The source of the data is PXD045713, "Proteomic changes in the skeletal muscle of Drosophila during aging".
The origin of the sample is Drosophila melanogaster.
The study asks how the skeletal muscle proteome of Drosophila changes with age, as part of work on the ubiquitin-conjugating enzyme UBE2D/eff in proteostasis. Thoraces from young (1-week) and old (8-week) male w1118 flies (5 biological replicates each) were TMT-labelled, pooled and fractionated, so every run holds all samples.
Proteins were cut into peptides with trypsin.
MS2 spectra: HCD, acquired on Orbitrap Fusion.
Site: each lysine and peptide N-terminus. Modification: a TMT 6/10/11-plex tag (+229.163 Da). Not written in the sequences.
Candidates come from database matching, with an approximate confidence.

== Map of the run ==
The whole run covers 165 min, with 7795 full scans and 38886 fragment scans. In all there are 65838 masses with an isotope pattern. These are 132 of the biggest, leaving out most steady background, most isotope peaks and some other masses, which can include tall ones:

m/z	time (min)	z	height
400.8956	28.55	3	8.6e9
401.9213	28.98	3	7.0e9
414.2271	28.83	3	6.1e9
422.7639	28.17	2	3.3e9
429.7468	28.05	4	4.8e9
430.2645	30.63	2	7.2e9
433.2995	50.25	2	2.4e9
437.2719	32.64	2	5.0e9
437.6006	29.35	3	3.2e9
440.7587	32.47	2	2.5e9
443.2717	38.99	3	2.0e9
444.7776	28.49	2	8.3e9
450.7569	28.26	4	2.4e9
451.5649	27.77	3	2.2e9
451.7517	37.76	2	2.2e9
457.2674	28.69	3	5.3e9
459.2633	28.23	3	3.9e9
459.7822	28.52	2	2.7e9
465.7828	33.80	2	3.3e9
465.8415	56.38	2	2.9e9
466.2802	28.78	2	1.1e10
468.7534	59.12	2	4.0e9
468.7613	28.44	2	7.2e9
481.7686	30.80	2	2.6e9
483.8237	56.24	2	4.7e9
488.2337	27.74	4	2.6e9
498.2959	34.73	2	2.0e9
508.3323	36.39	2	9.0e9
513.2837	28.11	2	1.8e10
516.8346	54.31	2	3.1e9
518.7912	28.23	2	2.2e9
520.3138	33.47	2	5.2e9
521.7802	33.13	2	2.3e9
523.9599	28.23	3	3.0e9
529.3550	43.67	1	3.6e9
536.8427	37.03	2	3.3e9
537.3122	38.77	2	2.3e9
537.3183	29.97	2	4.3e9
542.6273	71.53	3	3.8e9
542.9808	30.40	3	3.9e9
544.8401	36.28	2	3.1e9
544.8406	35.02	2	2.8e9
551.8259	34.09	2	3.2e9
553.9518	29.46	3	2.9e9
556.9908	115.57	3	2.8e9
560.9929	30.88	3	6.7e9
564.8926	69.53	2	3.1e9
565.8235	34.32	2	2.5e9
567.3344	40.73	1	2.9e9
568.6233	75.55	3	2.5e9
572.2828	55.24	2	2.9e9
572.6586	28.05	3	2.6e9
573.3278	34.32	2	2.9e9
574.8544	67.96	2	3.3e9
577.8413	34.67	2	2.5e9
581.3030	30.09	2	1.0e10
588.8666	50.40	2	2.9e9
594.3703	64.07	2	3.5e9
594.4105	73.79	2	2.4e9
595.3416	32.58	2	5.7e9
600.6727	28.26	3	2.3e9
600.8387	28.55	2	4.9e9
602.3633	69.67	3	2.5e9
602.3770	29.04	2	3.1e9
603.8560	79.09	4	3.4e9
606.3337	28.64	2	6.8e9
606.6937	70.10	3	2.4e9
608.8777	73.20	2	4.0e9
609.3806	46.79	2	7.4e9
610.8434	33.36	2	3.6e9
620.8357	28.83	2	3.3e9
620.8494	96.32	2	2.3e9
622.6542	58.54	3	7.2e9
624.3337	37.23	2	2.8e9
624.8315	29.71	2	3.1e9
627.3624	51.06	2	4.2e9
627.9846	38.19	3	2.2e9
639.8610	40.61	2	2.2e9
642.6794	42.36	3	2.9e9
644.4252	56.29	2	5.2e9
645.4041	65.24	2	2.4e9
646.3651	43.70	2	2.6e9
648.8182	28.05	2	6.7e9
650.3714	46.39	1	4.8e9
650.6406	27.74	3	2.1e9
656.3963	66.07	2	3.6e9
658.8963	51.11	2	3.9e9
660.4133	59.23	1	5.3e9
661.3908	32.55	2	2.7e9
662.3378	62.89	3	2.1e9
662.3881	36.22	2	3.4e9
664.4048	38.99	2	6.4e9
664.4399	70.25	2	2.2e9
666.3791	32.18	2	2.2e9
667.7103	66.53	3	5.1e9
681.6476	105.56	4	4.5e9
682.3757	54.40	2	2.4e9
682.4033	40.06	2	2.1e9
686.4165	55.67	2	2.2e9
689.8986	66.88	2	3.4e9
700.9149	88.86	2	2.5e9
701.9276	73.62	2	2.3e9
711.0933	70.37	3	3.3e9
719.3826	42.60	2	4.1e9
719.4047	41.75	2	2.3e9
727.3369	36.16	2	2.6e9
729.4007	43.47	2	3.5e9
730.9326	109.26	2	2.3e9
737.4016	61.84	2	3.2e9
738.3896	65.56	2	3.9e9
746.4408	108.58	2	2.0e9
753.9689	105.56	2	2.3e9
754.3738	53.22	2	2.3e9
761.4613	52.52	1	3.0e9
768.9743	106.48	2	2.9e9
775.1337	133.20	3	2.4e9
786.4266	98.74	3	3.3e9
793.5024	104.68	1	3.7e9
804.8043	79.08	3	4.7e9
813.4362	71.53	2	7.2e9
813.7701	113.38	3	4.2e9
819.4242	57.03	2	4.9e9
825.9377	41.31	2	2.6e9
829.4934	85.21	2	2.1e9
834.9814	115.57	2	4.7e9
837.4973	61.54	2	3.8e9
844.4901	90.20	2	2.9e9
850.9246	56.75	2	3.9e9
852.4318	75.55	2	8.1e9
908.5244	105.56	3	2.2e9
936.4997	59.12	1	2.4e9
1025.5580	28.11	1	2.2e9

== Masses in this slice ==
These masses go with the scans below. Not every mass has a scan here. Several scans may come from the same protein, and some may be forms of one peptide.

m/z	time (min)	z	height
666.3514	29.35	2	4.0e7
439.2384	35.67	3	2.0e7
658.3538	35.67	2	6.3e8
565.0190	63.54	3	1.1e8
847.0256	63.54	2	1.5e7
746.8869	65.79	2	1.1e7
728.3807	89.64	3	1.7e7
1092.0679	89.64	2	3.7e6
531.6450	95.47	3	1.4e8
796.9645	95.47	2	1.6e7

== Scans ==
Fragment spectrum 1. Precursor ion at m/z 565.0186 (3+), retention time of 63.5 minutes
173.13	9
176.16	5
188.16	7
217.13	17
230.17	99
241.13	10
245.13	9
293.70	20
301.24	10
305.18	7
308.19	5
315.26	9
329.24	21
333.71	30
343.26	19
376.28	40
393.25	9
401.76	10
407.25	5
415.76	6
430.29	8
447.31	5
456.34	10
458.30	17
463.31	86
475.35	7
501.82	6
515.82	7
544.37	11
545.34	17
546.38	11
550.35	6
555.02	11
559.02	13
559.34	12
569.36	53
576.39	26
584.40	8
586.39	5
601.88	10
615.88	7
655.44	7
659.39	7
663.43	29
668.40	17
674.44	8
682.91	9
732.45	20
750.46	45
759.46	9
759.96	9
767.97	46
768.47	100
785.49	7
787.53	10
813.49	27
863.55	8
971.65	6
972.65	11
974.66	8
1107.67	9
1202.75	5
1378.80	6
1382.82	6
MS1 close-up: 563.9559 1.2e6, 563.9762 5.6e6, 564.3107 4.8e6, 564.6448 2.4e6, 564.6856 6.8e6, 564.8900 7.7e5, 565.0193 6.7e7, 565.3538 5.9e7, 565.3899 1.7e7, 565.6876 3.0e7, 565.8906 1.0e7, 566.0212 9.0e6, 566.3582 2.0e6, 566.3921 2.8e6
What each peak is: 376.28 (y1+) | 463.31 (y2+) | 576.39 (y3+) | 663.43 (y4+) | 750.46 (y5+) | 863.55 (y6+) | 1107.67 (y8+) | 682.91 (y10++) | 329.24 (b1+) | 430.29 (b2+) | 586.39 (b3+) | 293.70 (b3++) | 415.76 (b5++) | 515.82 (b7++) | 559.34 (b8++) | 615.88 (b9++) | 659.39 (b10++) | 732.45 (y5-H2O+) | 569.36 (b3-NH3+) | 333.71 (b4-NH3++) | 813.49 (b5-NH3+) | 407.25 (b5-NH3++) | 301.24 (a1+) | 559.02 (parent-H2O+++) | 217.13 (int PF-CO) | 245.13 (int PF) | 230.17 (tag ion)
Sequences that fit:
* VTRPFLSSISK (prob. 0.99)

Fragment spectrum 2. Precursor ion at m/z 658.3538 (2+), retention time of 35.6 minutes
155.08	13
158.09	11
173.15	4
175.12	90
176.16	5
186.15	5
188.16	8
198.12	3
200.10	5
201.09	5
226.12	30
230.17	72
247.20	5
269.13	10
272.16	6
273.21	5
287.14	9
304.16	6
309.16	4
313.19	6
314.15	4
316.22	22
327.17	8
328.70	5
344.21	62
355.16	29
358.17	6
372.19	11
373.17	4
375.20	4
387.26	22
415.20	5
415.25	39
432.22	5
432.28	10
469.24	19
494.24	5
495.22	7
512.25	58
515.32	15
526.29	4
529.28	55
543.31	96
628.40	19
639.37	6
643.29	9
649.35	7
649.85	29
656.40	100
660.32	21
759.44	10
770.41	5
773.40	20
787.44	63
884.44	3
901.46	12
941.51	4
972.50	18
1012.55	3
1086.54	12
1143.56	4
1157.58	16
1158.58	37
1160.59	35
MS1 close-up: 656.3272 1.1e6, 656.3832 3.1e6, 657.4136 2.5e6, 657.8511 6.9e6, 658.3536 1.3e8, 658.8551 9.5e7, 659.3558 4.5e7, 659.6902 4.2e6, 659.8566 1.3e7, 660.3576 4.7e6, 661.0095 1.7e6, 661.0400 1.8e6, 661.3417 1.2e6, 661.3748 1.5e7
What each peak is: 175.12 (y1+) | 304.16 (y2+) | 375.20 (y3+) | 432.22 (y4+) | 529.28 (y5+) | 660.32 (y6+) | 773.40 (y7+) | 901.46 (y8+) | 972.50 (y9+) | 344.21 (b1+) | 415.25 (b2+) | 543.31 (b3+) | 656.40 (b4+) | 787.44 (b5+) | 941.51 (b7+) | 1012.55 (b8+) | 158.09 (y1-NH3+) | 287.14 (y2-NH3+) | 358.17 (y3-NH3+) | 415.20 (y4-NH3+) | 512.25 (y5-NH3+) | 643.29 (y6-NH3+) | 884.44 (y8-NH3+) | 526.29 (b3-NH3+) | 639.37 (b4-NH3+) | 770.41 (b5-NH3+) | 316.22 (a1+) | 387.26 (a2+) | 515.32 (a3+) | 628.40 (a4+) | 759.44 (a5+) | 649.35 (parent-H2O++) | 649.85 (parent-NH3++) | 155.08 (int PG) | 200.10 (int AQ) | 201.09 (int AE) | 226.12 (int PGA) | 313.19 (int AQL) | 355.16 (int PGAE) | 230.17 (tag ion)
Sequences that fit:
* NAQLMPGAER (prob. 0.99)

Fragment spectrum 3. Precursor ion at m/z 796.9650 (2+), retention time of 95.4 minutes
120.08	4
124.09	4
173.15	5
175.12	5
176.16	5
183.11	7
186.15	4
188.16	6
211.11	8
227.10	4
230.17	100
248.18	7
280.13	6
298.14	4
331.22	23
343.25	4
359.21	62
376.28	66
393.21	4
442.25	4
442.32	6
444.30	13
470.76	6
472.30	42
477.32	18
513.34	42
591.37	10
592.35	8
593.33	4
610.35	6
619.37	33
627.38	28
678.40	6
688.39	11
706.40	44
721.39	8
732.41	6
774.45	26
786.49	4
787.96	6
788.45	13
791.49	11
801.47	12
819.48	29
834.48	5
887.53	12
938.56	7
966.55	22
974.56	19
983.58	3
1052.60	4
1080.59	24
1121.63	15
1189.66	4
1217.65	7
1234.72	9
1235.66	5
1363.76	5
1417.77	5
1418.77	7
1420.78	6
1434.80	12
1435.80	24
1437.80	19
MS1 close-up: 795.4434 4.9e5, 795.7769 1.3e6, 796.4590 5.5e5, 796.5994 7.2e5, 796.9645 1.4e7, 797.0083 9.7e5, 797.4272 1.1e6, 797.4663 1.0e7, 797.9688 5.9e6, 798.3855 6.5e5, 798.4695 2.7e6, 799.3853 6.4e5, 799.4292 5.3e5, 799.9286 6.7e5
What each peak is: 376.28 (y1+) | 513.34 (y2+) | 627.38 (y3+) | 774.45 (y4+) | 887.53 (y5+) | 974.56 (y6+) | 1121.63 (y7+) | 1234.72 (y8+) | 359.21 (b1+) | 472.30 (b2+) | 619.37 (b3+) | 706.40 (b4+) | 819.48 (b5+) | 966.55 (b6+) | 1080.59 (b7+) | 1217.65 (b8+) | 610.35 (y3-NH3+) | 688.39 (b4-H2O+) | 801.47 (b5-H2O+) | 331.22 (a1+) | 444.30 (a2+) | 591.37 (a3+) | 678.40 (a4+) | 791.49 (a5+) | 938.56 (a6+) | 1052.60 (a7+) | 1189.66 (a8+) | 787.96 (parent-H2O++) | 788.45 (parent-NH3++) | 120.08 (F immonium) | 230.17 (tag ion)
Sequences that fit:
* ELFSLFNHK (prob. 0.99)

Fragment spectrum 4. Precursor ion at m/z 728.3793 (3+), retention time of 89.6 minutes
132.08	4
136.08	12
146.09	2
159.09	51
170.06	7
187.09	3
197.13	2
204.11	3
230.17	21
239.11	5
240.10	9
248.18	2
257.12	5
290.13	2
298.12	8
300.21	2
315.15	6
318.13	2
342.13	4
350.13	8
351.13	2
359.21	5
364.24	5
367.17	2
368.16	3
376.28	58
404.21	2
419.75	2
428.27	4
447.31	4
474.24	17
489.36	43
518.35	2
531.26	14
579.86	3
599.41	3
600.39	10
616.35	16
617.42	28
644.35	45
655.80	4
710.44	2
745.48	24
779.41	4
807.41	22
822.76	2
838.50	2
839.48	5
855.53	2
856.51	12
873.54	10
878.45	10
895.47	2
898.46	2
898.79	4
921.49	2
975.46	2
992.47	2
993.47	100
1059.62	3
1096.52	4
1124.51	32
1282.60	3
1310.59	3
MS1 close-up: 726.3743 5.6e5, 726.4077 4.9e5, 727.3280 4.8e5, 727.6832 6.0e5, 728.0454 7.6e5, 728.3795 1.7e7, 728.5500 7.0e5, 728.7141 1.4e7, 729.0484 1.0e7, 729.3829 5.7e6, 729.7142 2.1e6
What each peak is: 376.28 (y1+) | 489.36 (y2+) | 617.42 (y3+) | 745.48 (y4+) | 873.54 (y5+) | 1059.62 (y6+) | 359.21 (b1+) | 474.24 (b2+) | 531.26 (b3+) | 644.35 (b4+) | 807.41 (b5+) | 878.45 (b6+) | 993.47 (b7+) | 1124.51 (b8+) | 1310.59 (b9+) | 599.41 (y3-H2O+) | 600.39 (y3-NH3+) | 856.51 (y5-NH3+) | 975.46 (b7-H2O+) | 616.35 (a4+) | 779.41 (a5+) | 1096.52 (a8+) | 1282.60 (a9+) | 257.12 (int QQ) | 290.13 (int MW-CO) | 315.15 (int WQ) | 318.13 (int MW) | 350.13 (int YAD) | 136.08 (Y immonium) | 159.09 (W immonium) | 230.17 (tag ion)
Sequences that fit:
* EDGIYADMWQQQLK (prob. 0.99)

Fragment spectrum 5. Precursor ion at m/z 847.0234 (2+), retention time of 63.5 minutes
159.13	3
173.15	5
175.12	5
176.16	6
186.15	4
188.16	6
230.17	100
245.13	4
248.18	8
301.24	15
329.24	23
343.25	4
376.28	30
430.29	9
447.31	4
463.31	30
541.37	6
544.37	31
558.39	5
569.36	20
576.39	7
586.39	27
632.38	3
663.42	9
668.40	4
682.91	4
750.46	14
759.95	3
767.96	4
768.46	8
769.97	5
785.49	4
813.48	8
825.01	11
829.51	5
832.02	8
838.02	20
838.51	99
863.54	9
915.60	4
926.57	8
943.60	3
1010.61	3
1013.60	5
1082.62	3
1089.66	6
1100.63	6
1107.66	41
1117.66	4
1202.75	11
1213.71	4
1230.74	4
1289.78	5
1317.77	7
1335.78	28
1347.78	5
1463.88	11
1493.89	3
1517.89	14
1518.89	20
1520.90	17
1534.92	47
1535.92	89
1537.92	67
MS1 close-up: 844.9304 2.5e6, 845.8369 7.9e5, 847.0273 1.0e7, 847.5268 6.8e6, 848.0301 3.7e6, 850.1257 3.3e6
The same neutral mass as scan 1, at another charge and at about the same time. The peaks in common include scan 1's y1+, y2+, y3+, y4+, y5+, y6+, y8+ and y10++.
What each peak is: 376.28 (y1+) | 463.31 (y2+) | 576.39 (y3+) | 663.42 (y4+) | 750.46 (y5+) | 863.54 (y6+) | 1010.61 (y7+) | 1107.66 (y8+) | 632.38 (y9++) | 682.91 (y10++) | 329.24 (b1+) | 430.29 (b2+) | 586.39 (b3+) | 943.60 (b6+) | 1117.66 (b8+) | 1230.74 (b9+) | 1317.77 (b10+) | 1089.66 (y8-H2O+) | 1347.78 (y10-NH3+) | 569.36 (b3-NH3+) | 813.48 (b5-NH3+) | 926.57 (b6-NH3+) | 1013.60 (b7-NH3+) | 1100.63 (b8-NH3+) | 1213.71 (b9-NH3+) | 301.24 (a1+) | 558.39 (a3+) | 915.60 (a6+) | 1202.75 (a9+) | 1289.78 (a10+) | 838.02 (parent-H2O++) | 838.51 (parent-NH3++) | 245.13 (int PF) | 230.17 (tag ion)
Sequences that fit:
* VTRPFLSSISK (prob. 0.99)

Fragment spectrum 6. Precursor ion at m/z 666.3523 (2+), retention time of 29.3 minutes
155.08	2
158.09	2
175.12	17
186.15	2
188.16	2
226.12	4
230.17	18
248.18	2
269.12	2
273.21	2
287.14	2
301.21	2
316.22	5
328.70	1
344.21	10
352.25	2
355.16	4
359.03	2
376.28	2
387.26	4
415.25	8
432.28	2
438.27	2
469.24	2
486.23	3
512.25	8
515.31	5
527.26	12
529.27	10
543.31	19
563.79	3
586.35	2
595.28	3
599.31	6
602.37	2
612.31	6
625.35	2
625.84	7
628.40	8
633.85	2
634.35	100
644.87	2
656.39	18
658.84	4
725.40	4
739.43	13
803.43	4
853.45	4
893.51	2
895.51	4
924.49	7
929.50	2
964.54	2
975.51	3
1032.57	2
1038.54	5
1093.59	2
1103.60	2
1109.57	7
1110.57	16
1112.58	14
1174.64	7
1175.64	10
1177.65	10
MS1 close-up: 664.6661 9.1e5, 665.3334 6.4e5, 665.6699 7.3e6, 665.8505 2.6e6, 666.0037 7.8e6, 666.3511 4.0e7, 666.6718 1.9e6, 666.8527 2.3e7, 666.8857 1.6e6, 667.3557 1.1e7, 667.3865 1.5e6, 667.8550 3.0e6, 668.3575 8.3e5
Relative to scan 2, this peptide measures about 16.00 Da heavier. Recurring here: scan 2's b1+, b2+, b3+, b4+, y1+ and y5+. Moved by the same mass: scan 2's b5+ to 803.43.
What each peak is: 175.12 (y1+) | 529.27 (y5+) | 344.21 (b1+) | 415.25 (b2+) | 543.31 (b3+) | 656.39 (b4+) | 803.43 (b5+) | 158.09 (y1-NH3+) | 287.14 (y2-NH3+) | 512.25 (y5-NH3+) | 612.31 (y6-CH4SO+) | 725.40 (y7-CH4SO+) | 853.45 (y8-CH4SO+) | 924.49 (y9-CH4SO+) | 486.23 (y9-NH3++) | 739.43 (b5-CH4SO+) | 893.51 (b7-CH4SO+) | 964.54 (b8-CH4SO+) | 1093.59 (b9-CH4SO+) | 316.22 (a1+) | 387.26 (a2+) | 515.31 (a3+) | 628.40 (a4+) | 634.35 (parent-CH4SO++) | 226.12 (int PGA) | 355.16 (int PGAE) | 230.17 (tag ion)
Sequences that fit:
* NAQLM[Oxidation]PGAER (prob. 0.99)

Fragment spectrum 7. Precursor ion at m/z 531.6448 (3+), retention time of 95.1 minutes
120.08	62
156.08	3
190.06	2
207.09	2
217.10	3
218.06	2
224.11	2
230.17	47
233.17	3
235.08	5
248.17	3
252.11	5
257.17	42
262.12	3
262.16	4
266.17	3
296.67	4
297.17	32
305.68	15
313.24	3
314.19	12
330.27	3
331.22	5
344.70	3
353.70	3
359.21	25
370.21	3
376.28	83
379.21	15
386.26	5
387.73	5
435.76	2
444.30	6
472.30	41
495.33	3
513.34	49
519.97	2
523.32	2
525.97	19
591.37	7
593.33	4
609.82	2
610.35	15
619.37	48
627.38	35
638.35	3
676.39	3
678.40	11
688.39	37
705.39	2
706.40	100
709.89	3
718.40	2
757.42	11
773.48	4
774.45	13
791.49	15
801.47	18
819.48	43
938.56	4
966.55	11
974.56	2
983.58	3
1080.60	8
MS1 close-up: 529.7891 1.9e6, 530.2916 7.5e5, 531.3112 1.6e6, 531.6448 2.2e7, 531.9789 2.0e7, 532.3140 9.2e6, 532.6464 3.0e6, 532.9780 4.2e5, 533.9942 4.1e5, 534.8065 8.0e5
Same neutral mass as scan 3, in a different charge state and at about the same time. Recurring here: scan 3's b5+, b6+, b7+, y1+, y2+, y3+, y4+ and y6+.
What each peak is: 376.28 (y1+) | 513.34 (y2+) | 257.17 (y2++) | 627.38 (y3+) | 314.19 (y3++) | 774.45 (y4+) | 387.73 (y4++) | 974.56 (y6+) | 359.21 (b1+) | 472.30 (b2+) | 619.37 (b3+) | 706.40 (b4+) | 819.48 (b5+) | 966.55 (b6+) | 1080.60 (b7+) | 495.33 (y2-H2O+) | 610.35 (y3-NH3+) | 305.68 (y3-NH3++) | 757.42 (y4-NH3+) | 379.21 (y4-NH3++) | 435.76 (y5-NH3++) | 688.39 (b4-H2O+) | 801.47 (b5-H2O+) | 331.22 (a1+) | 444.30 (a2+) | 591.37 (a3+) | 678.40 (a4+) | 791.49 (a5+) | 938.56 (a6+) | 525.97 (parent-NH3+++) | 224.11 (int NH-CO) | 252.11 (int NH) | 262.12 (int FN) | 120.08 (F immonium) | 230.17 (tag ion)
Sequences that fit:
* ELFSLFNHK (prob. 0.99)

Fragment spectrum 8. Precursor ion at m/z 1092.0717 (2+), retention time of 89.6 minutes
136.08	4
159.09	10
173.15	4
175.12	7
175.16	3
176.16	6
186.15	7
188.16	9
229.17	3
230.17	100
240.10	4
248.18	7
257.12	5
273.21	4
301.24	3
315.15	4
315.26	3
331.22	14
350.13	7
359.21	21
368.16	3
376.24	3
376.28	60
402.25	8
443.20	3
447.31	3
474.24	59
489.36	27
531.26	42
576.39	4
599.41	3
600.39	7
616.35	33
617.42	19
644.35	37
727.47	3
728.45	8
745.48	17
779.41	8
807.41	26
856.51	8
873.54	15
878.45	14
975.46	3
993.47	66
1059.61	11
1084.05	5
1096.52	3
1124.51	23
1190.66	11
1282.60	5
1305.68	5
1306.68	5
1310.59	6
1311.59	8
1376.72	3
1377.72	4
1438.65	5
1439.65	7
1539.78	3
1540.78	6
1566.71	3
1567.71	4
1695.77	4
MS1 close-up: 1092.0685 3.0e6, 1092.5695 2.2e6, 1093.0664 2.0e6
The same neutral mass as scan 4, at another charge and at about the same time. The peaks in common include scan 4's b8+, b9+, y1+, y2+, y3+, y4+, y5+ and y6+.
What each peak is: 376.28 (y1+) | 489.36 (y2+) | 617.42 (y3+) | 745.48 (y4+) | 873.54 (y5+) | 1059.61 (y6+) | 1190.66 (y7+) | 1305.68 (y8+) | 1376.72 (y9+) | 1539.78 (y10+) | 359.21 (b1+) | 474.24 (b2+) | 531.26 (b3+) | 644.35 (b4+) | 807.41 (b5+) | 878.45 (b6+) | 993.47 (b7+) | 1124.51 (b8+) | 1310.59 (b9+) | 1438.65 (b10+) | 1566.71 (b11+) | 599.41 (y3-H2O+) | 600.39 (y3-NH3+) | 727.47 (y4-H2O+) | 728.45 (y4-NH3+) | 856.51 (y5-NH3+) | 975.46 (b7-H2O+) | 331.22 (a1+) | 616.35 (a4+) | 779.41 (a5+) | 1096.52 (a8+) | 1282.60 (a9+) | 257.12 (int QQ) | 315.15 (int WQ) | 350.13 (int YAD) | 443.20 (int WQQ) | 136.08 (Y immonium) | 159.09 (W immonium) | 230.17 (tag ion) | 1306.68 (y8+ 13C) | 1311.59 (b9+ 13C) | 1377.72 (y9+ 13C) | 1439.65 (b10+ 13C) | 1567.71 (b11+ 13C)
Sequences that fit:
* EDGIYADMWQQQLK (prob. 0.90)

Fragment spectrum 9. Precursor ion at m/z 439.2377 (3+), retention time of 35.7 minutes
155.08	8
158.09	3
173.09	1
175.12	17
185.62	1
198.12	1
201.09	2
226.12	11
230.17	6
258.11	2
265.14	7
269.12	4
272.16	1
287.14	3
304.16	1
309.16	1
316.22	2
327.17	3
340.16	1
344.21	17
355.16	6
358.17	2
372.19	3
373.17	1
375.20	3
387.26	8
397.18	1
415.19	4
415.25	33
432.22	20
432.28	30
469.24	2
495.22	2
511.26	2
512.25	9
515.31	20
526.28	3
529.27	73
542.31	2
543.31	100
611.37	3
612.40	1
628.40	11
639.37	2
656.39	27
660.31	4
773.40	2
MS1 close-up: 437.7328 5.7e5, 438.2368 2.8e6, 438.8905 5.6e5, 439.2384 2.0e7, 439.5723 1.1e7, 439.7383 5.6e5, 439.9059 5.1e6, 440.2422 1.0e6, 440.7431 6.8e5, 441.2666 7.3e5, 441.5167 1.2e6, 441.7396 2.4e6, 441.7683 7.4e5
The same neutral mass as scan 2, in a different charge state and at about the same time. Recurring here: scan 2's b4+, y1+, y2+, y3+, y4+, y5+, y6+ and y7+.
What each peak is: 175.12 (y1+) | 304.16 (y2+) | 375.20 (y3+) | 432.22 (y4+) | 529.27 (y5+) | 265.14 (y5++) | 660.31 (y6+) | 773.40 (y7+) | 344.21 (b1+) | 415.25 (b2+) | 543.31 (b3+) | 656.39 (b4+) | 158.09 (y1-NH3+) | 287.14 (y2-NH3+) | 358.17 (y3-NH3+) | 415.19 (y4-NH3+) | 511.26 (y5-H2O+) | 512.25 (y5-NH3+) | 526.28 (b3-NH3+) | 639.37 (b4-NH3+) | 316.22 (a1+) | 387.26 (a2+) | 515.31 (a3+) | 628.40 (a4+) | 155.08 (int PG) | 173.09 (int AE-CO) | 201.09 (int AE) | 226.12 (int PGA) | 258.11 (int GAE) | 355.16 (int PGAE) | 230.17 (tag ion)
Sequences that fit:
* NAQLMPGAER (prob. 0.99)

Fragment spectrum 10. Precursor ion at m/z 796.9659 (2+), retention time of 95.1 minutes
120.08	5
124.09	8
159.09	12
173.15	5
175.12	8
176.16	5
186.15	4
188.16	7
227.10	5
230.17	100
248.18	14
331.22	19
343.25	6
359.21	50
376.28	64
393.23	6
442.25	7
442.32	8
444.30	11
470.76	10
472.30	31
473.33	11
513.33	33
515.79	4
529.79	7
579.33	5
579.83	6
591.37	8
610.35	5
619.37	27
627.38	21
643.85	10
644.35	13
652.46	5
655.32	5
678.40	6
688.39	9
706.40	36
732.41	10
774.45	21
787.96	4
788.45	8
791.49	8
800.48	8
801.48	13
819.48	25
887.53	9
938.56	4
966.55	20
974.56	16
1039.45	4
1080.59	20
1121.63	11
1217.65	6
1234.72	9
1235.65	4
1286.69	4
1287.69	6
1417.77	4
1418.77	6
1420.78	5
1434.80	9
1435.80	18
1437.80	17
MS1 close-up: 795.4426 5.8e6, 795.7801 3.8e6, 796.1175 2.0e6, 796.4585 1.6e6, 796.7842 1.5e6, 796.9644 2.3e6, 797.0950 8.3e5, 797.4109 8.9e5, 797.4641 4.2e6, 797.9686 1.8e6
The same precursor as scan 3 and at about the same time. Recurring here: that scan's y1+, y2+, y3+, y4+, y5+, y6+, y7+ and y8+.
What each peak is: 376.28 (y1+) | 513.33 (y2+) | 627.38 (y3+) | 774.45 (y4+) | 887.53 (y5+) | 974.56 (y6+) | 1121.63 (y7+) | 1234.72 (y8+) | 359.21 (b1+) | 472.30 (b2+) | 619.37 (b3+) | 706.40 (b4+) | 819.48 (b5+) | 966.55 (b6+) | 1080.59 (b7+) | 1217.65 (b8+) | 610.35 (y3-NH3+) | 688.39 (b4-H2O+) | 331.22 (a1+) | 444.30 (a2+) | 591.37 (a3+) | 678.40 (a4+) | 791.49 (a5+) | 938.56 (a6+) | 787.96 (parent-H2O++) | 788.45 (parent-NH3++) | 120.08 (F immonium) | 230.17 (tag ion)
Sequences that fit:
* ELFSLFNHK (prob. 0.99)

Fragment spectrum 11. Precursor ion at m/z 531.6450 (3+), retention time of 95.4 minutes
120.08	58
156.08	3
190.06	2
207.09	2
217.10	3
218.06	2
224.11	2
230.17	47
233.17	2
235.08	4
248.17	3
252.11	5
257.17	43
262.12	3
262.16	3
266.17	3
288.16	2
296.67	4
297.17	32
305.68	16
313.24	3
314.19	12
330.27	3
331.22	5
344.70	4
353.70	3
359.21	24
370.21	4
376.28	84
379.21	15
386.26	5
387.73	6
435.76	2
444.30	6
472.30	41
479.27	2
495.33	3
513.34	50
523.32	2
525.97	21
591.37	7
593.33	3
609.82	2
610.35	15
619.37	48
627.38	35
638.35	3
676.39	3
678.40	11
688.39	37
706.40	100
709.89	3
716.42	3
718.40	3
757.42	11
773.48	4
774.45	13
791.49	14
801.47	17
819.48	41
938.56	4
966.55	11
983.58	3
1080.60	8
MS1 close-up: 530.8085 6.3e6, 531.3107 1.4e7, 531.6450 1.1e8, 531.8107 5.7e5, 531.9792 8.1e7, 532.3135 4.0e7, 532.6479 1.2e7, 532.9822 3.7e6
The same precursor as scan 7 and at about the same time. The peaks in common include that scan's b7+, y1+, y2+, y2++, y3+, y3++, y4+ and y4++.
What each peak is: 376.28 (y1+) | 513.34 (y2+) | 257.17 (y2++) | 627.38 (y3+) | 314.19 (y3++) | 774.45 (y4+) | 387.73 (y4++) | 359.21 (b1+) | 472.30 (b2+) | 619.37 (b3+) | 706.40 (b4+) | 819.48 (b5+) | 966.55 (b6+) | 1080.60 (b7+) | 495.33 (y2-H2O+) | 610.35 (y3-NH3+) | 305.68 (y3-NH3++) | 757.42 (y4-NH3+) | 379.21 (y4-NH3++) | 435.76 (y5-NH3++) | 479.27 (y6-NH3++) | 688.39 (b4-H2O+) | 801.47 (b5-H2O+) | 331.22 (a1+) | 444.30 (a2+) | 591.37 (a3+) | 678.40 (a4+) | 791.49 (a5+) | 938.56 (a6+) | 525.97 (parent-NH3+++) | 224.11 (int NH-CO) | 252.11 (int NH) | 262.12 (int FN) | 120.08 (F immonium) | 230.17 (tag ion)
Sequences that fit:
* ELFSLFNHK (prob. 0.99)

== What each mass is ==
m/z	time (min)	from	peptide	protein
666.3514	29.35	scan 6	NAQLM[Oxidation]PGAER	Gs1l
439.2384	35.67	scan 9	NAQLMPGAER	Gs1l
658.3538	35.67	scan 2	NAQLMPGAER	Gs1l
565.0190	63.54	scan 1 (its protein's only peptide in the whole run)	VTRPFLSSISK	Rpn6 (rests on one peptide)
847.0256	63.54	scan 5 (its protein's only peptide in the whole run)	VTRPFLSSISK	Rpn6 (rests on one peptide)
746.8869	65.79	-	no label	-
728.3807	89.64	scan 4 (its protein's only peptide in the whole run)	EDGIYADMWQQQLK	Hmt-1 (rests on one peptide)
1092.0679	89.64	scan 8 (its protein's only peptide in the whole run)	EDGIYADMWQQQLK	Hmt-1 (rests on one peptide)
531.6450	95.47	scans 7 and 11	ELFSLFNHK	Gs1l
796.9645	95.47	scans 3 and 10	ELFSLFNHK	Gs1l

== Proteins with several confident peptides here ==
- Scans 2, 3, 6, 7, 9, 10 and 11: 2 peptides of Probable pseudouridine-5'-phosphatase (Gs1l, Q94529). These scans cover residues 89-98 and 130-138 of its 231 residues.